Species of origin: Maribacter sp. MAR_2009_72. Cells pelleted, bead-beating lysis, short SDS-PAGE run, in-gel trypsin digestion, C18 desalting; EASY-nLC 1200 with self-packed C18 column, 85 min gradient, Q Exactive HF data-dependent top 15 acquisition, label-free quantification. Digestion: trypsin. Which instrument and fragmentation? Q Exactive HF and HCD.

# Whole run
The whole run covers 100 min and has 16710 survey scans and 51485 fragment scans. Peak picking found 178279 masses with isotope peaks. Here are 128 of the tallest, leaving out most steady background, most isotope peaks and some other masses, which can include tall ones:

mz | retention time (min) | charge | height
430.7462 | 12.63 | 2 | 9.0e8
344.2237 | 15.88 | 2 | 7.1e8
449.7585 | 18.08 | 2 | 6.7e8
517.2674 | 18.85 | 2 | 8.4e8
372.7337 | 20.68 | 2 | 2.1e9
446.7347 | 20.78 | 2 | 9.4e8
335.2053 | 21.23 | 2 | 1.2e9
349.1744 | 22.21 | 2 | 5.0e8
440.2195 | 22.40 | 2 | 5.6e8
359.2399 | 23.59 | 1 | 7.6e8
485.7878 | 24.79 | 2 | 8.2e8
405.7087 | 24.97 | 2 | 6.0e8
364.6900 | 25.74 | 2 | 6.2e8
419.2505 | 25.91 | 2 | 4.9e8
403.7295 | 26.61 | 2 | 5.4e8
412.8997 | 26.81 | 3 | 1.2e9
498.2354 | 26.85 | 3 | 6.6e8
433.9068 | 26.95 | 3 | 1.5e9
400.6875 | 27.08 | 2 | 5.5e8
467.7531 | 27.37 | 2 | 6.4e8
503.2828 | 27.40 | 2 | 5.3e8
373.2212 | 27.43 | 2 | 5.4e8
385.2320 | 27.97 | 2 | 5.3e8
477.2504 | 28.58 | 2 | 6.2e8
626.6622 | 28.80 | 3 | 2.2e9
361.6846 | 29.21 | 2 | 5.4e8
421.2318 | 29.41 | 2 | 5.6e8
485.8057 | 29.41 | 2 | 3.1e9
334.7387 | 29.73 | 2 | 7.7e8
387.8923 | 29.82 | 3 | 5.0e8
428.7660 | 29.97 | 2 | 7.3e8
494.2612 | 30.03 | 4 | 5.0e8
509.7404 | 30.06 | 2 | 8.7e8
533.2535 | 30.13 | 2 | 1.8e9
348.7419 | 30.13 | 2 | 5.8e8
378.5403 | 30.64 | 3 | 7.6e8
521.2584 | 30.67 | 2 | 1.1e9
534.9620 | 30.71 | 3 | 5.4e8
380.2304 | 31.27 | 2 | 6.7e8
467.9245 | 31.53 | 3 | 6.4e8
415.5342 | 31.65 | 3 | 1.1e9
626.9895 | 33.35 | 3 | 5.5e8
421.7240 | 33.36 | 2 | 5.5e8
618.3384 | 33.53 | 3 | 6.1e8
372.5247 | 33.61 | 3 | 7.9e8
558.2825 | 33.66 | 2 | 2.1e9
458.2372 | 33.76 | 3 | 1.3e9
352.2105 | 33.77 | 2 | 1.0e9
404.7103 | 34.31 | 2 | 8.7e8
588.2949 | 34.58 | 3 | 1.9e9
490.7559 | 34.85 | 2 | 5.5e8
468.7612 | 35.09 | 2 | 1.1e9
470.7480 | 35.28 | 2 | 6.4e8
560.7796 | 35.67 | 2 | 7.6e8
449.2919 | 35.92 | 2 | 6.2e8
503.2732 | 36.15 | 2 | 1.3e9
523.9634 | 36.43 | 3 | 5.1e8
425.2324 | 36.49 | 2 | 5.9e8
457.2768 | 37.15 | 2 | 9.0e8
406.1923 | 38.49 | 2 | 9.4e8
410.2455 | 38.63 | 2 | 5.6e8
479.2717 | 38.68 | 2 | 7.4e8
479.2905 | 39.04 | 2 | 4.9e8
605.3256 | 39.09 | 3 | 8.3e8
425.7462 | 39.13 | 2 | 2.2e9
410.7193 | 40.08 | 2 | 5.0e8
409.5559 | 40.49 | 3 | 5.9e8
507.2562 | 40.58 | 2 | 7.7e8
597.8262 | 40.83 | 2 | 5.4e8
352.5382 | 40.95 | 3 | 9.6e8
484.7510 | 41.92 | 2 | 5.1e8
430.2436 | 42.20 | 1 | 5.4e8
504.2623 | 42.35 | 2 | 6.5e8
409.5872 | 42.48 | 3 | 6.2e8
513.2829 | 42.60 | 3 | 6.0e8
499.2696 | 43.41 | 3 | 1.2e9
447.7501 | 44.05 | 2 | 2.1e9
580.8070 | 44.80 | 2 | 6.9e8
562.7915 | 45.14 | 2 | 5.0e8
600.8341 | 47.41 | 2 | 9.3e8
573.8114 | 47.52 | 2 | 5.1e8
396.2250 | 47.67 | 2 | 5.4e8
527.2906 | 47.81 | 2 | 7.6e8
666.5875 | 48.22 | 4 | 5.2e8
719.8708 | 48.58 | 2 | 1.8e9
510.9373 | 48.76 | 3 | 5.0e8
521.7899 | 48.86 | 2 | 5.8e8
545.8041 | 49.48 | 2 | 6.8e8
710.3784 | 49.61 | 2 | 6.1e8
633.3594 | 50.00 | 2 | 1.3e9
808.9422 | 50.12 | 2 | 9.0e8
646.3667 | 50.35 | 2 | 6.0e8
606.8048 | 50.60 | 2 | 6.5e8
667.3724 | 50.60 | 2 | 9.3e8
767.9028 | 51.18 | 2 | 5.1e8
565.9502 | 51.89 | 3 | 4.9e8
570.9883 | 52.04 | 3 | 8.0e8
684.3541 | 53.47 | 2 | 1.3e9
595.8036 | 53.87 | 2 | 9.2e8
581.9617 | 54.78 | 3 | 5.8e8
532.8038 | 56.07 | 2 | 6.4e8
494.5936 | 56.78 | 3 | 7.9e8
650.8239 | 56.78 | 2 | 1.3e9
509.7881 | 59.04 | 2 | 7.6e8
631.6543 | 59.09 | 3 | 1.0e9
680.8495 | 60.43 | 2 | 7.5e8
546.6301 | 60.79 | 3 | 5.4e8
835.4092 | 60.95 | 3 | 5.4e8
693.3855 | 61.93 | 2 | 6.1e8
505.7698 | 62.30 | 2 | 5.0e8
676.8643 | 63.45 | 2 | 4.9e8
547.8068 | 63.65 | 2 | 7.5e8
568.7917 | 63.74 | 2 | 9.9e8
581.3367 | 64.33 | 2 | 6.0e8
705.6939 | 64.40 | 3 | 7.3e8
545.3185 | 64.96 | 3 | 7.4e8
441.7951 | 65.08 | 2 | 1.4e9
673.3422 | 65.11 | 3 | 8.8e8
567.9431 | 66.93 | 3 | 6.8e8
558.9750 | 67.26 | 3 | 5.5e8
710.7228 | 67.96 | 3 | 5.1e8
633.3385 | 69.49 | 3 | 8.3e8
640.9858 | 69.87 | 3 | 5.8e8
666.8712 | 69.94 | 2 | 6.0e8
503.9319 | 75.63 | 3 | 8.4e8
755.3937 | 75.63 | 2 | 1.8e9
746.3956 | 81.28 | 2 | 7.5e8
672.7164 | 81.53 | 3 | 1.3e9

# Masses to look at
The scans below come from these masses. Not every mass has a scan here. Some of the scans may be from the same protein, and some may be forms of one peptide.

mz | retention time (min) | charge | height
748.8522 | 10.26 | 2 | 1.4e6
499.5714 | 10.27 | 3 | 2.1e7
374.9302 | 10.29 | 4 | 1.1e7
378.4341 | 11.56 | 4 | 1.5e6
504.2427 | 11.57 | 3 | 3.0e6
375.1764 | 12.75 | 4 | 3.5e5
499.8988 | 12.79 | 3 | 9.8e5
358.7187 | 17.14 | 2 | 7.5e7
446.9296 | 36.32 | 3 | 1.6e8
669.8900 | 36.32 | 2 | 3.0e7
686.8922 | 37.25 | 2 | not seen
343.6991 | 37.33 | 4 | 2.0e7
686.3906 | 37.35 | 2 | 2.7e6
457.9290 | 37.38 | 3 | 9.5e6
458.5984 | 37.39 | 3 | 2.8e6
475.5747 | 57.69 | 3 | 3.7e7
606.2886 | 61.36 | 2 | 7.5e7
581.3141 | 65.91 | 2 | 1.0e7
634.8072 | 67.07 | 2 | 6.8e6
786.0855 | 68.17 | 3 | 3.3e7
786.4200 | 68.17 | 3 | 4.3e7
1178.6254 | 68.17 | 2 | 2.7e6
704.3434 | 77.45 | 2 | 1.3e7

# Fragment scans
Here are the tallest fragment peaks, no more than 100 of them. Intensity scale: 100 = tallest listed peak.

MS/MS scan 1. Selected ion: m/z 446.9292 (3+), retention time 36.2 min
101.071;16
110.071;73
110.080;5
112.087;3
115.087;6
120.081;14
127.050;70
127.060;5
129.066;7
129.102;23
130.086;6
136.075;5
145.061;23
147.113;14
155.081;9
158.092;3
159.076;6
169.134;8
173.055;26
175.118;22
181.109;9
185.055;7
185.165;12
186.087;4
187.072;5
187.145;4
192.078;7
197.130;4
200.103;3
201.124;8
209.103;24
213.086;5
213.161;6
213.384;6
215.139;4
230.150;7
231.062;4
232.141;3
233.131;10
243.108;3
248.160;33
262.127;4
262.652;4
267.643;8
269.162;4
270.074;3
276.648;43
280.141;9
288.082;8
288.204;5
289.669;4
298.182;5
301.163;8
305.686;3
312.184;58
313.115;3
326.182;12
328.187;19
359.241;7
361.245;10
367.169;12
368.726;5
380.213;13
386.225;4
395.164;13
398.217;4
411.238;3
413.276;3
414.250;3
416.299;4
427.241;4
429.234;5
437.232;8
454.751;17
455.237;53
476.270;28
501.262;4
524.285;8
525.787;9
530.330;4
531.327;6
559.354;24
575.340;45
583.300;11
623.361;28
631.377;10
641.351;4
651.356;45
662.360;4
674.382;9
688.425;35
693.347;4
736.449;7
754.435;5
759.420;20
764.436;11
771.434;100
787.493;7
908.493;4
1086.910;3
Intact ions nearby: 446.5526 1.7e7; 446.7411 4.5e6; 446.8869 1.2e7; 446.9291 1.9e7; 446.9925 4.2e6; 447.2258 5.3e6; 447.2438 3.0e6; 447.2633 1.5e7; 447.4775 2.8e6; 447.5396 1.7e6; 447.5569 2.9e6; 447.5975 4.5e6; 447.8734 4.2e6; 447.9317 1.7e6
Annotation: {"immonium R-NH3": 112.087, "b2-H2O": 127.050, "y1-H2O": 129.102, "y1-NH3": 130.086, "b2": 145.061, "y1": 147.113, "y2-H2O": 230.150, "y2": 248.160, "b6-H2O^2": 267.643, "b6^2": 276.648, "b3": 301.163, "b7^2": 326.182, "internal LVD": 328.187, "y3": 361.245, "b4": 398.217, "a5": 427.241, "internal VDIT": 429.234, "b5": 455.237, "y4": 476.270, "y5": 575.340, "a7": 623.361, "b7": 651.356, "y6": 688.425, "a8": 736.449, "b8": 764.436, "y7": 787.493}
Peptide matches:
- SGRPGPVLVDITK (0.99)
Likely interfering peptide: GDDAAHPDLSAIR (3+), giving b2 173.055, y1 175.118, b3 288.082, y2 288.204, y3 359.241, y5 559.354, y6 674.382, y7 771.434, y8 908.493

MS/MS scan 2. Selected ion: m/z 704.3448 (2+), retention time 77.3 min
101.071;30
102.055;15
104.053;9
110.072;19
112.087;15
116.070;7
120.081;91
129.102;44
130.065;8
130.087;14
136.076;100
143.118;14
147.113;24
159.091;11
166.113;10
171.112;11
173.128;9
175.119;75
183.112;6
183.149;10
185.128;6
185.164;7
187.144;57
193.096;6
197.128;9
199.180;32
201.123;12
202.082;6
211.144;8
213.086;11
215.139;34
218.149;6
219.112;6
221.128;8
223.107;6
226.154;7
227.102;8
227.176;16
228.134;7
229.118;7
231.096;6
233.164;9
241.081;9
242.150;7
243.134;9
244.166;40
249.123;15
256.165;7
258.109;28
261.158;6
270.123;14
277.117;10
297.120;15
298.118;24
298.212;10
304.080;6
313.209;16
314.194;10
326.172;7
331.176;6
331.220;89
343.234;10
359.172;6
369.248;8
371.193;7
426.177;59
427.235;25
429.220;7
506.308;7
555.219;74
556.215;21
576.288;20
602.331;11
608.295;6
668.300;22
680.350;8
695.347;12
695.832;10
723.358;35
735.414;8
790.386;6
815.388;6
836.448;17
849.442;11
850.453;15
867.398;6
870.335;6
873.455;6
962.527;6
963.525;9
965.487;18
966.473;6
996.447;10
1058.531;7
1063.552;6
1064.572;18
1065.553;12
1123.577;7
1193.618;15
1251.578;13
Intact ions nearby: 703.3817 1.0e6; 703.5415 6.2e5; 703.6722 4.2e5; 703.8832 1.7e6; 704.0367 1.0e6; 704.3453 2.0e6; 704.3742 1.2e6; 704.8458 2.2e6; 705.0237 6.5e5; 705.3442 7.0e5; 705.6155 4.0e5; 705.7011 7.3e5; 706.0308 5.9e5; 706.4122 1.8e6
Annotation: {"immonium Q": 101.071, "immonium E": 102.055, "immonium R-NH3": 112.087, "immonium F": 120.081, "immonium W": 159.091, "y1": 175.119, "a2": 270.123, "b2": 298.118, "y2-H2O": 313.209, "y2-NH3": 314.194, "y2": 331.220, "internal QEL": 371.193, "b3": 426.177, "y6^2": 427.235, "y3-NH3": 429.220, "b4": 555.219, "y4-NH3": 576.288, "b5": 668.300, "prec-NH3^2": 695.832, "y5-NH3": 723.358, "y6-NH3": 836.448, "y7-NH3": 965.487}
Peptide matches:
- [Gln->pyro-Glu]-QWQELFFDRR (0.99)

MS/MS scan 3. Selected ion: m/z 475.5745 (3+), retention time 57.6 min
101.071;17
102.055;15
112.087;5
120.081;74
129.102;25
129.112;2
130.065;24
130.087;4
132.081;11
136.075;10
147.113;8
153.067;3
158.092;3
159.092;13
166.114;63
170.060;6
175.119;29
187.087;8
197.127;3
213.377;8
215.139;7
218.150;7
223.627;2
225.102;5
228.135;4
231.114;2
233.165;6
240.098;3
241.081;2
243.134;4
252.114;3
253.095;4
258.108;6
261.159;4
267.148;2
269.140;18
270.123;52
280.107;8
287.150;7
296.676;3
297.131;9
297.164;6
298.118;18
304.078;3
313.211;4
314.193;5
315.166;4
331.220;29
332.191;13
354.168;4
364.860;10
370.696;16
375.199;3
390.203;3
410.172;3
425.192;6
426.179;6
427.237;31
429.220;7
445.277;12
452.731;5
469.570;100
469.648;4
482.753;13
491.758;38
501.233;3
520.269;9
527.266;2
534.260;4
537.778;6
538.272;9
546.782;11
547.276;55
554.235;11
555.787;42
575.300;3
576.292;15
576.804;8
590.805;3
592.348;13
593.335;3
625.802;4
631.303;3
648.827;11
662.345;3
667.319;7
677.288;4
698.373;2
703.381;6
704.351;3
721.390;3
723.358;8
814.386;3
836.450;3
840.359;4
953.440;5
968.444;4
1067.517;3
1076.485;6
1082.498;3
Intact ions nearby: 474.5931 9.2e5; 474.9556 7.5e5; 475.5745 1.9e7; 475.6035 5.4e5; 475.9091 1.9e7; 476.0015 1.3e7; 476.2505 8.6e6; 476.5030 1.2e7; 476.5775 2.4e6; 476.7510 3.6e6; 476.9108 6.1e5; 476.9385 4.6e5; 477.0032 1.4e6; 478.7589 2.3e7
Relative to scan 2, this peptide measures about 17.03 Da heavier. Recurring here: that scan's y1, y2 and y6^2.
Annotation: {"a1": 101.071, "immonium E": 102.055, "immonium R-NH3": 112.087, "immonium F": 120.081, "immonium R": 129.112, "y1-NH3": 158.092, "immonium W": 159.092, "y2^2": 166.114, "y1": 175.119, "internal EL-CO": 215.139, "y3^2": 223.627, "internal LF-CO": 233.165, "internal QE-H2O": 240.098, "internal EL": 243.134, "internal QE": 258.108, "internal LF": 261.159, "a2": 287.150, "b2-H2O": 297.131, "y4^2": 297.164, "b2-NH3": 298.118, "y2-H2O": 313.211, "y2-NH3": 314.193, "y2": 331.220, "y5^2": 370.696, "internal ELF": 390.203, "internal FFD": 410.172, "b3-H2O": 425.192, "b3-NH3": 426.179, "y6^2": 427.237, "y3-NH3": 429.220, "prec-H2O^3": 469.570, "y7-H2O^2": 482.753, "y7^2": 491.758, "y8-H2O^2": 546.782, "y8-NH3^2": 547.276, "b4-H2O": 554.235, "y8^2": 555.787, "y4-H2O": 575.300, "y4-NH3": 576.292, "b9^2": 625.802, "y9^2": 648.827, "b5-H2O": 667.319, "y5-NH3": 723.358, "b6-H2O": 814.386, "b8-H2O": 1076.485}
Peptide matches:
- QWQELFFDRR (0.99)
Likely interfering peptide: VKEFERDYLEFLNAK (4+), giving y1 147.113, y2 218.150, y3 332.191, y4 445.277, y5 592.348, y6 721.390, b8 1067.517

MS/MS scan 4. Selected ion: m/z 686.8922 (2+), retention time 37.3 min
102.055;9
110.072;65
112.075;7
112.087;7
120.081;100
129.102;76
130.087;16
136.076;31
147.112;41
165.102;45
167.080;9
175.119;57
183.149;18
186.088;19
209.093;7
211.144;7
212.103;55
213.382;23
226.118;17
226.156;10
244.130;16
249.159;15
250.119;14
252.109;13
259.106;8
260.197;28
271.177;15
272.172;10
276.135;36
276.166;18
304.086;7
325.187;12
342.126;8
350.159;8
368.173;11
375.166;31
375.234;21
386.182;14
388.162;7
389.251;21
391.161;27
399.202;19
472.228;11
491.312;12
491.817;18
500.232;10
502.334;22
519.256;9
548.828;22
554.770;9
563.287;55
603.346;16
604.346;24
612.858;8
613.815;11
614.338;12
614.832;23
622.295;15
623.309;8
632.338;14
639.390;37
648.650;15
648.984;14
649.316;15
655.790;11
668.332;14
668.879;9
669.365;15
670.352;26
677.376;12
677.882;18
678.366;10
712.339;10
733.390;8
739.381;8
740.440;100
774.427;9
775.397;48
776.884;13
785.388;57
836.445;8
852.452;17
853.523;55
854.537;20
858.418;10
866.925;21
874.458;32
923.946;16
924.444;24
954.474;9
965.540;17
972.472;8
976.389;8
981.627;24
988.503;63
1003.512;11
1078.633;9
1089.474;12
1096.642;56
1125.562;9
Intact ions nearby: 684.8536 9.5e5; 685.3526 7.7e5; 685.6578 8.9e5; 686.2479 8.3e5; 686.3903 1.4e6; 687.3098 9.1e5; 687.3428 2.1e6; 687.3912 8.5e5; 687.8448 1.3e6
Annotation: {"immonium H": 110.072, "immonium R-NH3": 112.087, "immonium F": 120.081, "y1": 175.119, "b2-NH3": 259.106, "b2": 276.135, "y2": 276.166, "y3": 389.251, "b3": 391.161, "y8^2": 491.312, "y8^2 isotope": 491.817, "y4": 502.334, "b4": 519.256, "y9^2": 548.828, "y10-NH3^2": 604.346, "y10^2": 612.858, "b5-H2O": 614.338, "b5": 632.338, "y5": 639.390, "prec-H2O^2": 677.376, "prec-NH3^2": 677.882, "b6": 733.390, "y6": 740.440, "y7": 853.523, "y8": 981.627, "y9-H2O": 1078.633, "y9": 1096.642}
Peptide matches:
- FQDKLTHILTR with an M+1 precursor (0.99)

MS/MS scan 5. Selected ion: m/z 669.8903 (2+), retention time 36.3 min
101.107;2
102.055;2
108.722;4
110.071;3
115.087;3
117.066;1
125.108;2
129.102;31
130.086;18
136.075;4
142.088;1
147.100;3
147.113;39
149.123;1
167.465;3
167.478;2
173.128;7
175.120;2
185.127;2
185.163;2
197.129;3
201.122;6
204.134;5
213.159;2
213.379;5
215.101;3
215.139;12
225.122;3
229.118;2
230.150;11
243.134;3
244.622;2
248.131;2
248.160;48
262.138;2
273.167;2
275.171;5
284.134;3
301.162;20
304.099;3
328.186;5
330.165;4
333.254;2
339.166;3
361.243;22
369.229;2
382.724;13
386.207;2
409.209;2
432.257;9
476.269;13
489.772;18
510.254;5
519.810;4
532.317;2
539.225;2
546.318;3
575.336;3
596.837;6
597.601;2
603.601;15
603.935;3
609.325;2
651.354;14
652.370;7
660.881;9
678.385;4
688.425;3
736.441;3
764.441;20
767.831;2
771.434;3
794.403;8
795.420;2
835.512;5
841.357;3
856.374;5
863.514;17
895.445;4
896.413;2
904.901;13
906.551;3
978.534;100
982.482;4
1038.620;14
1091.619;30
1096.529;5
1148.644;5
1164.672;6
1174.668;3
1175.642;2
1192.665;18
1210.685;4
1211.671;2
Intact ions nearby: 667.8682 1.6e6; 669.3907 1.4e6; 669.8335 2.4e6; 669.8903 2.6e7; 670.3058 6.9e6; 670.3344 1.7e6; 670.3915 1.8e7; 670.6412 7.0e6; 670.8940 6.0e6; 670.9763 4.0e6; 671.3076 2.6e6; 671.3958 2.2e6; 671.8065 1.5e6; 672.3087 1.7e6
The same neutral mass as scan 1, at another charge and at about the same time. Recurring here: that scan's b7, b8, y1, y2, y3, y4, y5 and y6.
Annotation: {"immonium K": 101.107, "a2": 117.066, "y1-H2O": 129.102, "y1-NH3": 130.086, "y1": 147.113, "internal VL-CO": 185.163, "internal PV": 197.129, "internal DI-CO": 201.122, "internal VL": 213.159, "internal VD": 215.101, "internal IT": 215.139, "internal DI": 229.118, "y2-H2O": 230.150, "y2": 248.160, "a3": 273.167, "b3-NH3": 284.134, "b3": 301.162, "internal LVD": 328.186, "internal DIT": 330.165, "y3": 361.243, "b8^2": 382.724, "b9^2": 432.257, "y4": 476.269, "b10^2": 489.772, "y10^2": 519.810, "b11^2": 546.318, "y5": 575.336, "b12^2": 596.837, "b7": 651.354, "prec-H2O^2": 660.881, "y6": 688.425, "a8": 736.441, "b8": 764.441, "a9": 835.512, "b9": 863.514, "b10": 978.534, "y10": 1038.620, "b11": 1091.619, "a12": 1164.672, "b12-NH3": 1175.642, "b12": 1192.665}
Peptide matches:
- SGRPGPVLVDITK (0.99)
Likely interfering peptide: ELNSTGQVTFDK (2+), giving b2 243.134, y2 262.138, y3 409.209, y4 510.254, y5 609.325, y7 794.403, y8 895.445, y9 982.482, y10 1096.529

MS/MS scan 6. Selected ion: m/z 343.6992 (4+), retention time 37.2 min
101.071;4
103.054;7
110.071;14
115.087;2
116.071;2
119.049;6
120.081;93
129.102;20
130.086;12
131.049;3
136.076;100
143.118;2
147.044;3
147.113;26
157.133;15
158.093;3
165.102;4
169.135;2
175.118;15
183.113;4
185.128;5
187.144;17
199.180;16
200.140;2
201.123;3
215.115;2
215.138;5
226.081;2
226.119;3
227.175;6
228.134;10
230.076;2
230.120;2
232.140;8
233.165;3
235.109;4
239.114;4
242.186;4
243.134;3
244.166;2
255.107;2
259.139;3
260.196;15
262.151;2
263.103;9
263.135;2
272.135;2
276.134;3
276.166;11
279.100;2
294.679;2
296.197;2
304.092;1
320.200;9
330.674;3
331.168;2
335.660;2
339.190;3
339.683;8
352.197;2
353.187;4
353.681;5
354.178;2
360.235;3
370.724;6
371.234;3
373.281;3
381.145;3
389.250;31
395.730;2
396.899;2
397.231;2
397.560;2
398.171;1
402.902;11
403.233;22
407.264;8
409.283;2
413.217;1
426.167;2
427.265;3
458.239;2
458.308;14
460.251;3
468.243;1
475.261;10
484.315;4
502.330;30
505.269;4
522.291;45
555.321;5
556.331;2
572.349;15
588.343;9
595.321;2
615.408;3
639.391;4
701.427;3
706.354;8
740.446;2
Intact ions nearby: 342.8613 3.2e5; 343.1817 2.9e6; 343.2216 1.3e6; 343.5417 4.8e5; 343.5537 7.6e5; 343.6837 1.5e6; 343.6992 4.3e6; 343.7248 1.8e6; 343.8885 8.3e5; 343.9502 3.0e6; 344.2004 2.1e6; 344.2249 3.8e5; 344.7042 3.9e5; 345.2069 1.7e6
Annotation: {"immonium Q": 101.071, "immonium H": 110.071, "immonium F": 120.081, "y1-NH3": 158.093, "y1": 175.118, "y2-NH3": 259.139, "b2": 276.134, "y2": 276.166, "y5^2": 320.200, "internal LTH": 352.197, "y6^2": 370.724, "y3": 389.250, "y7^2": 427.265, "y4": 502.330, "y5": 639.391, "y6": 740.446}
Peptide matches:
- FQDKLTHILTR (0.99)

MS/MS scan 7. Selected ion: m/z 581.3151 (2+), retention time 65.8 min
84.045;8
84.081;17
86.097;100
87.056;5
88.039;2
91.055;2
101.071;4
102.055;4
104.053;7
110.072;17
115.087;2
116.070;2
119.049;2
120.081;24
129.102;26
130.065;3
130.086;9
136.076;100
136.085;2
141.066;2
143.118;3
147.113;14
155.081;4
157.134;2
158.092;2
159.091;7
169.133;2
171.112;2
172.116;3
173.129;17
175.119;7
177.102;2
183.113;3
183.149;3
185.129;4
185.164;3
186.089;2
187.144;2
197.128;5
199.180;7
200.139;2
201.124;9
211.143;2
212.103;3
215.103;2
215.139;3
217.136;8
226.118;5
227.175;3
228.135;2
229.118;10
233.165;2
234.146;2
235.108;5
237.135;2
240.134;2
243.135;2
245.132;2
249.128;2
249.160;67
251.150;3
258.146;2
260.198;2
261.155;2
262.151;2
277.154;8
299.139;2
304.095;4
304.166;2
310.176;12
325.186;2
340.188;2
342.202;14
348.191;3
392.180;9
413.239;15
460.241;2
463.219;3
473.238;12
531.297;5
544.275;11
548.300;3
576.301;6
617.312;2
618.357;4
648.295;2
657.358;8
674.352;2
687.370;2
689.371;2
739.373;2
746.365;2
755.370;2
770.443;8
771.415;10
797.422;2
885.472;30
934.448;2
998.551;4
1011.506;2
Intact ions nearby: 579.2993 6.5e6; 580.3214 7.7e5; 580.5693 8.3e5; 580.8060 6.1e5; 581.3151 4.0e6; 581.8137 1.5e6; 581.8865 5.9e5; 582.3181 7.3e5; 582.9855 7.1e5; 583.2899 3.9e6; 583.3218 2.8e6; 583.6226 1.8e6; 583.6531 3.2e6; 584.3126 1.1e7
Annotation: {"immonium K-NH3": 84.081, "immonium L/I": 86.097, "immonium D": 88.039, "y1-H2O": 129.102, "y1-NH3": 130.086, "immonium Y": 136.076, "y1": 147.113, "internal LA-CO": 157.134, "internal LA": 185.129, "internal LL-CO": 199.180, "internal ID-CO": 201.124, "internal LL": 227.175, "internal ID": 229.118, "internal AY": 235.108, "a2": 249.160, "b2": 277.154, "y2": 310.176, "internal IDL": 342.202, "internal LAY": 348.191, "b3": 392.180, "internal DLLA": 413.239, "y3": 473.238, "y4": 544.275, "y5": 657.358, "y6": 770.443, "y7": 885.472, "y8": 998.551}
Peptide matches:
- YIDLLAYYK (0.99)

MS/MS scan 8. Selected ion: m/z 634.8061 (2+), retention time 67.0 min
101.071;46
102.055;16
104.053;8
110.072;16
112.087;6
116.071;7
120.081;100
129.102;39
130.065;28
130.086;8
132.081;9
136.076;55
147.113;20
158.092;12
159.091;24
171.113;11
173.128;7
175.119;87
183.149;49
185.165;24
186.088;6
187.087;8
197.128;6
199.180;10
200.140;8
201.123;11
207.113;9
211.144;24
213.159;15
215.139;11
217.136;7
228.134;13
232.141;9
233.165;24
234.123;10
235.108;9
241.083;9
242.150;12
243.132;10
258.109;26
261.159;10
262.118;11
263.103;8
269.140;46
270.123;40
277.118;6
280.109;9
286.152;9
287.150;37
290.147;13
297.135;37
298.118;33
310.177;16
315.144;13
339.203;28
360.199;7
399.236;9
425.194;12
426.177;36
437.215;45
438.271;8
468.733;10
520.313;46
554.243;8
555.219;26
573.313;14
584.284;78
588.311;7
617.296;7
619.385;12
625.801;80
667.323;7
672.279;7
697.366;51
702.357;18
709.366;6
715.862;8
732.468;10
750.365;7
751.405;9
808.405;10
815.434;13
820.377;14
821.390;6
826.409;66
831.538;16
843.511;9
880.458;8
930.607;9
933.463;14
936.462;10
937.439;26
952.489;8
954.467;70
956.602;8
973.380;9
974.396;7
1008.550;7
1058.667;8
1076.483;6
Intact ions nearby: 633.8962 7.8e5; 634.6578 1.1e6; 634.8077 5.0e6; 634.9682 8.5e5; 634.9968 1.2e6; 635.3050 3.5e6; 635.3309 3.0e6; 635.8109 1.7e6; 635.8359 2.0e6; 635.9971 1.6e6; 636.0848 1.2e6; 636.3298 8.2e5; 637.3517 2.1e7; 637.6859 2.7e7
Annotation: {"a1": 101.071, "immonium E": 102.055, "immonium R-NH3": 112.087, "immonium F": 120.081, "y1-NH3": 158.092, "immonium W": 159.091, "y1": 175.119, "internal EL-CO": 215.139, "internal LF-CO": 233.165, "internal FD-CO": 235.108, "internal EL": 243.132, "internal QE": 258.109, "internal LF": 261.159, "internal FD": 263.103, "a2": 287.150, "y2": 290.147, "b2-H2O": 297.135, "b2-NH3": 298.118, "b2": 315.144, "b3-H2O": 425.194, "b3-NH3": 426.177, "y3": 437.215, "y7-H2O^2": 468.733, "b4-NH3": 555.219, "y4": 584.284, "prec-H2O^2": 625.801, "b5-H2O": 667.323, "y5": 697.366, "y6-H2O": 808.405, "y6": 826.409, "y7-H2O": 936.462, "y7-NH3": 937.439, "y7": 954.467, "b8-H2O": 1076.483}
Peptide matches:
- QWQELFFDR (0.99)

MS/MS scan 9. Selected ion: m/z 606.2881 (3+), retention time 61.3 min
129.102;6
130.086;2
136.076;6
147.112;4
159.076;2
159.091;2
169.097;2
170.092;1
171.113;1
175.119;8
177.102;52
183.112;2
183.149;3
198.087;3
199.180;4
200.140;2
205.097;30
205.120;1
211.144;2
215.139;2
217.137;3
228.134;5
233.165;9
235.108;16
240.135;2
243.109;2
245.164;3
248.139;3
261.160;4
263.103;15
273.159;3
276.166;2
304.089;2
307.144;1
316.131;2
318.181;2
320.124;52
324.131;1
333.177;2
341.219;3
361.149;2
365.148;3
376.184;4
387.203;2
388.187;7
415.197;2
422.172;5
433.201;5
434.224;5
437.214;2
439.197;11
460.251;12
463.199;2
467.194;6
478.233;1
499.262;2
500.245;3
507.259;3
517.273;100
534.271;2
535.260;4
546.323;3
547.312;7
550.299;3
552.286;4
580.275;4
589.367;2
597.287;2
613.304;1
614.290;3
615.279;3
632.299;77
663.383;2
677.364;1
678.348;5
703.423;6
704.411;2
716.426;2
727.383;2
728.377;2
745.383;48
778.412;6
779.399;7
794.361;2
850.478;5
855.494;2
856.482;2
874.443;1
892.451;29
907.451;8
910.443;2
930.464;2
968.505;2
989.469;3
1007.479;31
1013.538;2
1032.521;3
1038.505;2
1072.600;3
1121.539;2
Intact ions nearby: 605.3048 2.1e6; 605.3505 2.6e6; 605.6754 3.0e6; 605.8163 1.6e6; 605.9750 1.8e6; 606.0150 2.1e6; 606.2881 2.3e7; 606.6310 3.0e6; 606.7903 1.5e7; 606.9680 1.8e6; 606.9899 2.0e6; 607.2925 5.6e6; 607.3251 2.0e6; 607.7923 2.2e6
Annotation: none
Peptide matches: no confident match

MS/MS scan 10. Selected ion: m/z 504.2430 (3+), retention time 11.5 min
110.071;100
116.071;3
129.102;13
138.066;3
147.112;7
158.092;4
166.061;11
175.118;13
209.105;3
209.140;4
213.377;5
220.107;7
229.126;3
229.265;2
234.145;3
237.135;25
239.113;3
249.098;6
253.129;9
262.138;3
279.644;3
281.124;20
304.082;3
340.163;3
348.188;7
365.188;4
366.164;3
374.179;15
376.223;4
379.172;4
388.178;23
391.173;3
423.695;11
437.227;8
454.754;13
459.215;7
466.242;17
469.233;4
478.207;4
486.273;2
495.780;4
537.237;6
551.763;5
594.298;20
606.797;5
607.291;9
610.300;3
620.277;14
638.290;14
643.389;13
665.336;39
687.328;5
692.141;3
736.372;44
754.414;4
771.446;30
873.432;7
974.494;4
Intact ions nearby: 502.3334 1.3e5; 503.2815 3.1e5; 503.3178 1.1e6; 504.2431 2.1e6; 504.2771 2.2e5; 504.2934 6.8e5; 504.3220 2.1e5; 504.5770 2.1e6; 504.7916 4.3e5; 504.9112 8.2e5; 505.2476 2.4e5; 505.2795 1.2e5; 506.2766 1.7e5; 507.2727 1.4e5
Annotation: {"immonium H": 110.071, "y1-NH3": 158.092, "y1": 175.118, "internal HA": 209.105, "y2-NH3": 229.126, "internal TH": 239.113, "a2": 253.129, "b2": 281.124, "b7-H2O^2": 379.172, "b7^2": 388.178, "b3-H2O": 391.173, "b8^2": 423.695, "y8^2": 437.227, "b9^2": 459.215, "y4": 466.242, "b5": 537.237, "b11^2": 551.763, "y5": 594.298, "y12-H2O^2": 606.797, "y12-NH3^2": 607.291, "b6-H2O": 620.277, "b6": 638.290, "y6": 665.336, "y13^2": 687.328, "y7": 736.372, "y8": 873.432, "y9": 974.494}
Peptide matches:
- HE[Methyl]QGATHAAQGYAR (0.90)

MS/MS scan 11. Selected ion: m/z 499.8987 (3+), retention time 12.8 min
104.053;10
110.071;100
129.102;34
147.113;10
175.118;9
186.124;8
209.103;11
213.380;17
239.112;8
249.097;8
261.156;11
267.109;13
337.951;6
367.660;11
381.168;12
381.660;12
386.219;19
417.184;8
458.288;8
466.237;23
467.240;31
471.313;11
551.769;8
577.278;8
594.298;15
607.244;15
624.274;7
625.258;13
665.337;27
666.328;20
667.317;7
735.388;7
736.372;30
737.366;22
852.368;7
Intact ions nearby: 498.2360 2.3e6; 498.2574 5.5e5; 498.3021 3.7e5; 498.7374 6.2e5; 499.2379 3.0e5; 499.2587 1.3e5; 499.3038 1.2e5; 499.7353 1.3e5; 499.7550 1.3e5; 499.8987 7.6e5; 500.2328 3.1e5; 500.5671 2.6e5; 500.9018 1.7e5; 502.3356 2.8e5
Compared with scan 10, the neutral mass is about 13.03 Da lighter. Shared peaks include that scan's y1, y4, y5, y6 and y7. Moved by the same mass, divided by the ion's charge: scan 10's b6 to 625.258, b7^2 to 381.660, b8^2 to 417.184.
Annotation: {"immonium H": 110.071, "y1": 175.118, "internal HA": 209.103, "a2": 239.112, "b2-H2O": 249.097, "b2": 267.109, "b7^2": 381.660, "b8^2": 417.184, "y4": 466.237, "y11^2": 551.769, "y5-NH3": 577.278, "y5": 594.298, "b6-H2O": 607.244, "b6": 625.258, "y6": 665.337, "y7": 736.372}
Peptide matches:
- HEQ[Deamidated]GATHAAQGYAR (0.98)

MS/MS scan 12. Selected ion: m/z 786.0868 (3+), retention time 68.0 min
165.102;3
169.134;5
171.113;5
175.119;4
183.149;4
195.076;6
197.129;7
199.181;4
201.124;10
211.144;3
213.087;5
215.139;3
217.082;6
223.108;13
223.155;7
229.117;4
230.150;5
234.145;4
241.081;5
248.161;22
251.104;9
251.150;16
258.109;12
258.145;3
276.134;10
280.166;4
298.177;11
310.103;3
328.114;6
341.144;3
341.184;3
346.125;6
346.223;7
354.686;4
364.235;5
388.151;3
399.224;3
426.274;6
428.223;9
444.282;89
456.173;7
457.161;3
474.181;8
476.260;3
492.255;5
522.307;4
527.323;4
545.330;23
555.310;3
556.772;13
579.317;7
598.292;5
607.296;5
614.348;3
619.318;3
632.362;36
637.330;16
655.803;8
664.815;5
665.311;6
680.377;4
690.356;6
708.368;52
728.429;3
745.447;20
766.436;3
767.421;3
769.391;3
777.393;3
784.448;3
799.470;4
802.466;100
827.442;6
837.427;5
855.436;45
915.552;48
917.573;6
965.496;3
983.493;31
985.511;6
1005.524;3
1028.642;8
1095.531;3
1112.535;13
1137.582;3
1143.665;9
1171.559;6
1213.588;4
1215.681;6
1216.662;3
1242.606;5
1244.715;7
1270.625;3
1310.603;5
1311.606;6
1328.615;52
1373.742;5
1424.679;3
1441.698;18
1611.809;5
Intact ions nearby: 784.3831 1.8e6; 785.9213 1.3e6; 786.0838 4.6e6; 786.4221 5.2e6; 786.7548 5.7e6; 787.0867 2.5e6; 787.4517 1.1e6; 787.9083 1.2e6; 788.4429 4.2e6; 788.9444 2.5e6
Annotation: {"internal PV-CO": 169.134, "internal LG": 171.113, "internal PV": 197.129, "internal IS": 201.124, "internal TD": 217.082, "a2": 223.155, "internal DI": 229.117, "y2-H2O": 230.150, "y2": 248.161, "b2": 251.150, "internal QE": 258.109, "internal GIS": 258.145, "internal FQ": 276.134, "internal TPV-H2O": 280.166, "internal TPV": 298.177, "internal ETD-H2O": 328.114, "internal ETD": 346.125, "b3-H2O": 346.223, "b7^2": 354.686, "b3": 364.235, "internal DIIG": 399.224, "y4-H2O": 426.274, "b8^2": 428.223, "y4": 444.282, "internal QETD": 474.181, "b9^2": 492.255, "b5": 522.307, "y5-H2O": 527.323, "y5": 545.330, "b10^2": 556.772, "b11-H2O^2": 598.292, "b11^2": 607.296, "y6-H2O": 614.348, "b6-H2O": 619.318, "y6": 632.362, "b6": 637.330, "b12-H2O^2": 655.803, "b12^2": 664.815, "b12^2 isotope": 665.311, "a7": 680.377, "b7-H2O": 690.356, "b7": 708.368, "y7": 745.447, "y8-H2O": 784.448, "y8": 802.466, "a8": 827.442, "b8-H2O": 837.427, "b8": 855.436, "y9": 915.552, "b9-H2O": 965.496, "b9": 983.493, "b19^2": 1005.524, "y10": 1028.642, "b10": 1112.535, "y11": 1143.665, "b11": 1213.588, "y12": 1244.715, "b12-H2O": 1310.603, "b12-H2O isotope": 1311.606, "b12": 1328.615, "y13": 1373.742, "b13-NH3": 1424.679, "b13": 1441.698, "b15": 1611.809}
Peptide matches:
- HLLGTDAFQETDIIGISTPVTK (0.99)

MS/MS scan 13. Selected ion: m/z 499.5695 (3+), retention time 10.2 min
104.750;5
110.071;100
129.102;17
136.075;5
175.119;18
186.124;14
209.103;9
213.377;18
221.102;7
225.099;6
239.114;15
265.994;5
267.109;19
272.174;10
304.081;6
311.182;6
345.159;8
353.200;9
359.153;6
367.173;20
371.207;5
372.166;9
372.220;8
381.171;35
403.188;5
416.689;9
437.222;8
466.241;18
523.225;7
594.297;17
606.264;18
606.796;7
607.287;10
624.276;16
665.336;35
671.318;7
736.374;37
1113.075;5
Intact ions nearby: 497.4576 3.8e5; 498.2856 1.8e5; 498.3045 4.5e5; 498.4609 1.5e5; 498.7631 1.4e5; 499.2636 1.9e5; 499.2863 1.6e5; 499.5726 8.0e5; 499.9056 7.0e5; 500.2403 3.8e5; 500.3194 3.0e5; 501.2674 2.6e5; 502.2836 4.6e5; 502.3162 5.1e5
Compared with scan 11, the neutral mass is about 0.99 Da lighter. Shared peaks include scan 11's b2, y1, y4, y5, y6 and y7. Shifted by that mass, divided by the ion's charge: scan 11's b6 to 624.276, b7^2 to 381.171, b8^2 to 416.689.
Annotation: {"immonium H": 110.071, "immonium Y": 136.075, "y1": 175.119, "internal HA": 209.103, "a2": 239.114, "b2": 267.109, "a3": 367.173, "b7-H2O^2": 372.166, "b7^2": 381.171, "b8^2": 416.689, "y8^2": 437.222, "y4": 466.241, "b5": 523.225, "y5": 594.297, "b6-H2O": 606.264, "y12-H2O^2": 606.796, "y12-NH3^2": 607.287, "b6": 624.276, "y6": 665.336, "y13-H2O^2": 671.318, "y7": 736.374}
Peptide matches:
- HEQGATHAAQGYAR (0.99)

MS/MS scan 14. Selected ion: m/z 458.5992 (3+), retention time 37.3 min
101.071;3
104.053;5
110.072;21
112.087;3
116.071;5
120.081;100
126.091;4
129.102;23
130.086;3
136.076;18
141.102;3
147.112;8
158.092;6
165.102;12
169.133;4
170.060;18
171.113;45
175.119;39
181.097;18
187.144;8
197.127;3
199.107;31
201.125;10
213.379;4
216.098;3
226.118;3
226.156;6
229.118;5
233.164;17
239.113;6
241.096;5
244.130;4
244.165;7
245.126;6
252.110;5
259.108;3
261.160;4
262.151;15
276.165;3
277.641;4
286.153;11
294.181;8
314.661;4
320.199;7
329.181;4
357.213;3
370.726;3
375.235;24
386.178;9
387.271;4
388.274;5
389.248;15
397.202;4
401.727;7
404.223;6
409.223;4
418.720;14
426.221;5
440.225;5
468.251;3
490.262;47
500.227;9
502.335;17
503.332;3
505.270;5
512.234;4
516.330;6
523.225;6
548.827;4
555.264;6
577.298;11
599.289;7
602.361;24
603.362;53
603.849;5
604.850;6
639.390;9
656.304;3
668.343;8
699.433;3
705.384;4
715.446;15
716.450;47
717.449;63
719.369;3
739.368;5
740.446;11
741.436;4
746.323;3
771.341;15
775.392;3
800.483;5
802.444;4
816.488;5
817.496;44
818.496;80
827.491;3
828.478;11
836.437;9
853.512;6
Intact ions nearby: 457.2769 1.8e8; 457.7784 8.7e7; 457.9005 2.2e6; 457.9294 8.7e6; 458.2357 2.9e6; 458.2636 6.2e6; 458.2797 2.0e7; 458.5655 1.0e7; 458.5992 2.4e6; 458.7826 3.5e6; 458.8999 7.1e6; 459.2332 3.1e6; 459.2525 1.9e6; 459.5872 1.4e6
Annotation: {"immonium Q": 101.071, "immonium H": 110.072, "immonium R-NH3": 112.087, "immonium F": 120.081, "y1-NH3": 158.092, "y1": 175.119, "b2-NH3": 259.108, "y2": 276.165, "y5^2": 320.199, "internal DKL": 357.213, "y6^2": 370.726, "y3": 389.248, "y4": 502.335, "y9^2": 548.827, "y10-H2O^2": 603.849, "y5": 639.390, "y6": 740.446, "y7": 853.512}
Peptide matches:
- FQDKLTHILTR with an M+2 precursor (0.95)

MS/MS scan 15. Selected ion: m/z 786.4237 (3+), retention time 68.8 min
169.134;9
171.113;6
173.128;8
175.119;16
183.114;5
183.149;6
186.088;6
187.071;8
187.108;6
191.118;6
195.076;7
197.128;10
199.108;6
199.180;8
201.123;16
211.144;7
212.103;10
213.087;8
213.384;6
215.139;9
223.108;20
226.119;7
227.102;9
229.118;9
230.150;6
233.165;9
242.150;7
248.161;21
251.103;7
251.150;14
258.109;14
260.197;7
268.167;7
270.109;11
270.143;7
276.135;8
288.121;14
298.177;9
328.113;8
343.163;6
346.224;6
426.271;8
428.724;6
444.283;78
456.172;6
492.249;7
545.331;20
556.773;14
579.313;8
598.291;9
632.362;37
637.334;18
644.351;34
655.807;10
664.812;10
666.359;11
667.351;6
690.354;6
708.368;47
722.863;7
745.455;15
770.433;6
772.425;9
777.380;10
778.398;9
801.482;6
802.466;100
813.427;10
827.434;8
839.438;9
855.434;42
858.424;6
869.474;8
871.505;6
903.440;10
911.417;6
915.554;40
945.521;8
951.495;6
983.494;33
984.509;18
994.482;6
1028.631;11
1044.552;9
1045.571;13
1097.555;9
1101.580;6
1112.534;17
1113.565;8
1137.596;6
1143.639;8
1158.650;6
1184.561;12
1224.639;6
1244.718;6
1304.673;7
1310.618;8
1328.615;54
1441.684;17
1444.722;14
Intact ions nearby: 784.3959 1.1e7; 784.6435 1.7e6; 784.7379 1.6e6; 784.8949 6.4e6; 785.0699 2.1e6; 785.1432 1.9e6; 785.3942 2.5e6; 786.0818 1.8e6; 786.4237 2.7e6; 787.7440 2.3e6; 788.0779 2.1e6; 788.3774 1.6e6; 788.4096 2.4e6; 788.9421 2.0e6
Annotation: {"internal PV-CO": 169.134, "internal LG": 171.113, "internal IS-CO": 173.128, "internal IS-H2O": 183.114, "internal DA": 187.071, "internal PV": 197.128, "internal TP": 199.108, "internal IS": 201.123, "internal DI": 229.118, "y2-H2O": 230.150, "y2": 248.161, "b2": 251.150, "internal QE": 258.109, "internal TDA-H2O": 270.109, "internal FQ": 276.135, "internal TDA": 288.121, "internal TPV": 298.177, "b3-H2O": 346.224, "y4-H2O": 426.271, "y4": 444.283, "b9^2": 492.249, "y5": 545.331, "b10^2": 556.773, "b11-H2O^2": 598.291, "y6": 632.362, "b6": 637.334, "b12-H2O^2": 655.807, "b12^2": 664.812, "b7-H2O": 690.354, "b7": 708.368, "y7": 745.455, "y8": 802.466, "b8": 855.434, "y9": 915.554, "b9": 983.494, "y10": 1028.631, "y20-H2O^2": 1044.552, "y21-NH3^2": 1101.580, "b10": 1112.534, "y12": 1244.718, "b12-H2O": 1310.618, "b12": 1328.615, "b13": 1441.684}
Peptide matches:
- HLLGTDAFQETDIIGISTPVTK with an M+1 precursor (0.99)

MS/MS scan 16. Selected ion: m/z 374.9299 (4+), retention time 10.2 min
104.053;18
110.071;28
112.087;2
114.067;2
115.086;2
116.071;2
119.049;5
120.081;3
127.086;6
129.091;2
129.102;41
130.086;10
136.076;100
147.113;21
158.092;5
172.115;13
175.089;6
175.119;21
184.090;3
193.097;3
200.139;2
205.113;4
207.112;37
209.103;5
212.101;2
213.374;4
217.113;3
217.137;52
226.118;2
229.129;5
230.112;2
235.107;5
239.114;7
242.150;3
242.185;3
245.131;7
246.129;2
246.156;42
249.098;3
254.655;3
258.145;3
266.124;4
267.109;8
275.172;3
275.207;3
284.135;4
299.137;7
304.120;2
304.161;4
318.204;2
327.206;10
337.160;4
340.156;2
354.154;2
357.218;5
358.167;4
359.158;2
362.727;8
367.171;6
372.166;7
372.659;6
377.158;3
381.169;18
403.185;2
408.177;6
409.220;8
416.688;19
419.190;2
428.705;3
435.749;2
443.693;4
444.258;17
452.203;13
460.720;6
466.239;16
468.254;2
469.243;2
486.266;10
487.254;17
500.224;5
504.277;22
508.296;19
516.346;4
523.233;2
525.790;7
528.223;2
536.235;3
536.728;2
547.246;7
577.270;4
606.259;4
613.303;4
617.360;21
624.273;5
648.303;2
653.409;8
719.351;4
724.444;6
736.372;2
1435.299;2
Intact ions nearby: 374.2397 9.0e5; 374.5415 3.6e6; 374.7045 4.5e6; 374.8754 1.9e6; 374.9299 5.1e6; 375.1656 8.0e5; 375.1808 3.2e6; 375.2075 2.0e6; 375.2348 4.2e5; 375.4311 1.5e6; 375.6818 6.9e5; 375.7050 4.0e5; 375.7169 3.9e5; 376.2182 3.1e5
Same neutral mass as scan 13, at another charge and at about the same time. Shared peaks include that scan's b2, b6, b7^2, b8^2, y1, y4 and y7.
Annotation: {"immonium H": 110.071, "immonium R-NH3": 112.087, "immonium Y": 136.076, "y1-NH3": 158.092, "y1": 175.119, "y3^2": 205.113, "internal YA-CO": 207.112, "internal HA": 209.103, "internal GAT-H2O": 212.101, "y2-NH3": 229.129, "internal GAT": 230.112, "internal YA": 235.107, "a2": 239.114, "y2": 246.156, "b2-H2O": 249.098, "b2": 267.109, "a3": 367.171, "b7-H2O^2": 372.166, "b7-NH3^2": 372.659, "b3-H2O": 377.158, "b7^2": 381.169, "b8-NH3^2": 408.177, "y3": 409.220, "b8^2": 416.688, "y8-NH3^2": 428.705, "b9-NH3^2": 443.693, "b9^2": 452.203, "y4": 466.239, "b11-NH3^2": 536.235, "y5-NH3": 577.270, "b6-H2O": 606.259, "b6": 624.273, "y6-NH3": 648.303, "y7-NH3": 719.351, "y7": 736.372}
Peptide matches:
- HEQGATHAAQGYAR (0.99)

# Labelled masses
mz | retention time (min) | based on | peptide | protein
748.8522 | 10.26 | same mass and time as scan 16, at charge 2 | HEQGATHAAQGYAR | Acetolactate synthase (A0A1H4R287)
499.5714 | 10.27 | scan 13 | HEQGATHAAQGYAR | Acetolactate synthase (A0A1H4R287)
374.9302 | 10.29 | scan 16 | HEQGATHAAQGYAR | Acetolactate synthase (A0A1H4R287)
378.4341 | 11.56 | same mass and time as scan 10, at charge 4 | HE[Methyl]QGATHAAQGYAR | Acetolactate synthase (A0A1H4R287)
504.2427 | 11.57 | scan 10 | HE[Methyl]QGATHAAQGYAR | Acetolactate synthase (A0A1H4R287)
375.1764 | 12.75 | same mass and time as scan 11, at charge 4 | HEQ[Deamidated]GATHAAQGYAR | Acetolactate synthase (A0A1H4R287)
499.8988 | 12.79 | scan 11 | HEQ[Deamidated]GATHAAQGYAR | Acetolactate synthase (A0A1H4R287)
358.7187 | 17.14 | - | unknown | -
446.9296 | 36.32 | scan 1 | SGRPGPVLVDITK | Acetolactate synthase (A0A1H4R287)
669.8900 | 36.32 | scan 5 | SGRPGPVLVDITK | Acetolactate synthase (A0A1H4R287)
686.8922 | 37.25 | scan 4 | FQDKLTHILTR with an M+1 precursor | a variant or close relative of Acetolactate synthase (A0A1H4R287)
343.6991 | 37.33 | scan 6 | FQDKLTHILTR | a variant or close relative of Acetolactate synthase (A0A1H4R287)
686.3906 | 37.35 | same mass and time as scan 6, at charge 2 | FQDKLTHILTR | a variant or close relative of Acetolactate synthase (A0A1H4R287)
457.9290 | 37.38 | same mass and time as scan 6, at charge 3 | FQDKLTHILTR | a variant or close relative of Acetolactate synthase (A0A1H4R287)
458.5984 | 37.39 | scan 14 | FQDKLTHILTR with an M+2 precursor | a variant or close relative of Acetolactate synthase (A0A1H4R287)
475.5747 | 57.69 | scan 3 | QWQELFFDRR | a variant or close relative of Acetolactate synthase (A0A1H4R287)
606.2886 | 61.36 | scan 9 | unknown | -
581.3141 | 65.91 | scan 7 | YIDLLAYYK | -
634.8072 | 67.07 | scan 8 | QWQELFFDR | a variant or close relative of Acetolactate synthase (A0A1H4R287)
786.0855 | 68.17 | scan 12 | HLLGTDAFQETDIIGISTPVTK | Acetolactate synthase (A0A1H4R287)
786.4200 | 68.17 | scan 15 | HLLGTDAFQETDIIGISTPVTK with an M+1 precursor | Acetolactate synthase (A0A1H4R287)
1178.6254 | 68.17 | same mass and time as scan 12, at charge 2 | HLLGTDAFQETDIIGISTPVTK | Acetolactate synthase (A0A1H4R287)
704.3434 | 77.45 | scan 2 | [Gln->pyro-Glu]-QWQELFFDRR | a variant or close relative of Acetolactate synthase (A0A1H4R287)

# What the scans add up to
- Scans 1, 2, 3, 4, 5, 6, 8, 10, 11, 12, 13, 14, 15 and 16: 6 peptides of Acetolactate synthase (SAMN05192540_2741, A0A1H4R287, Maribacter dokdonensis) or of its close relatives.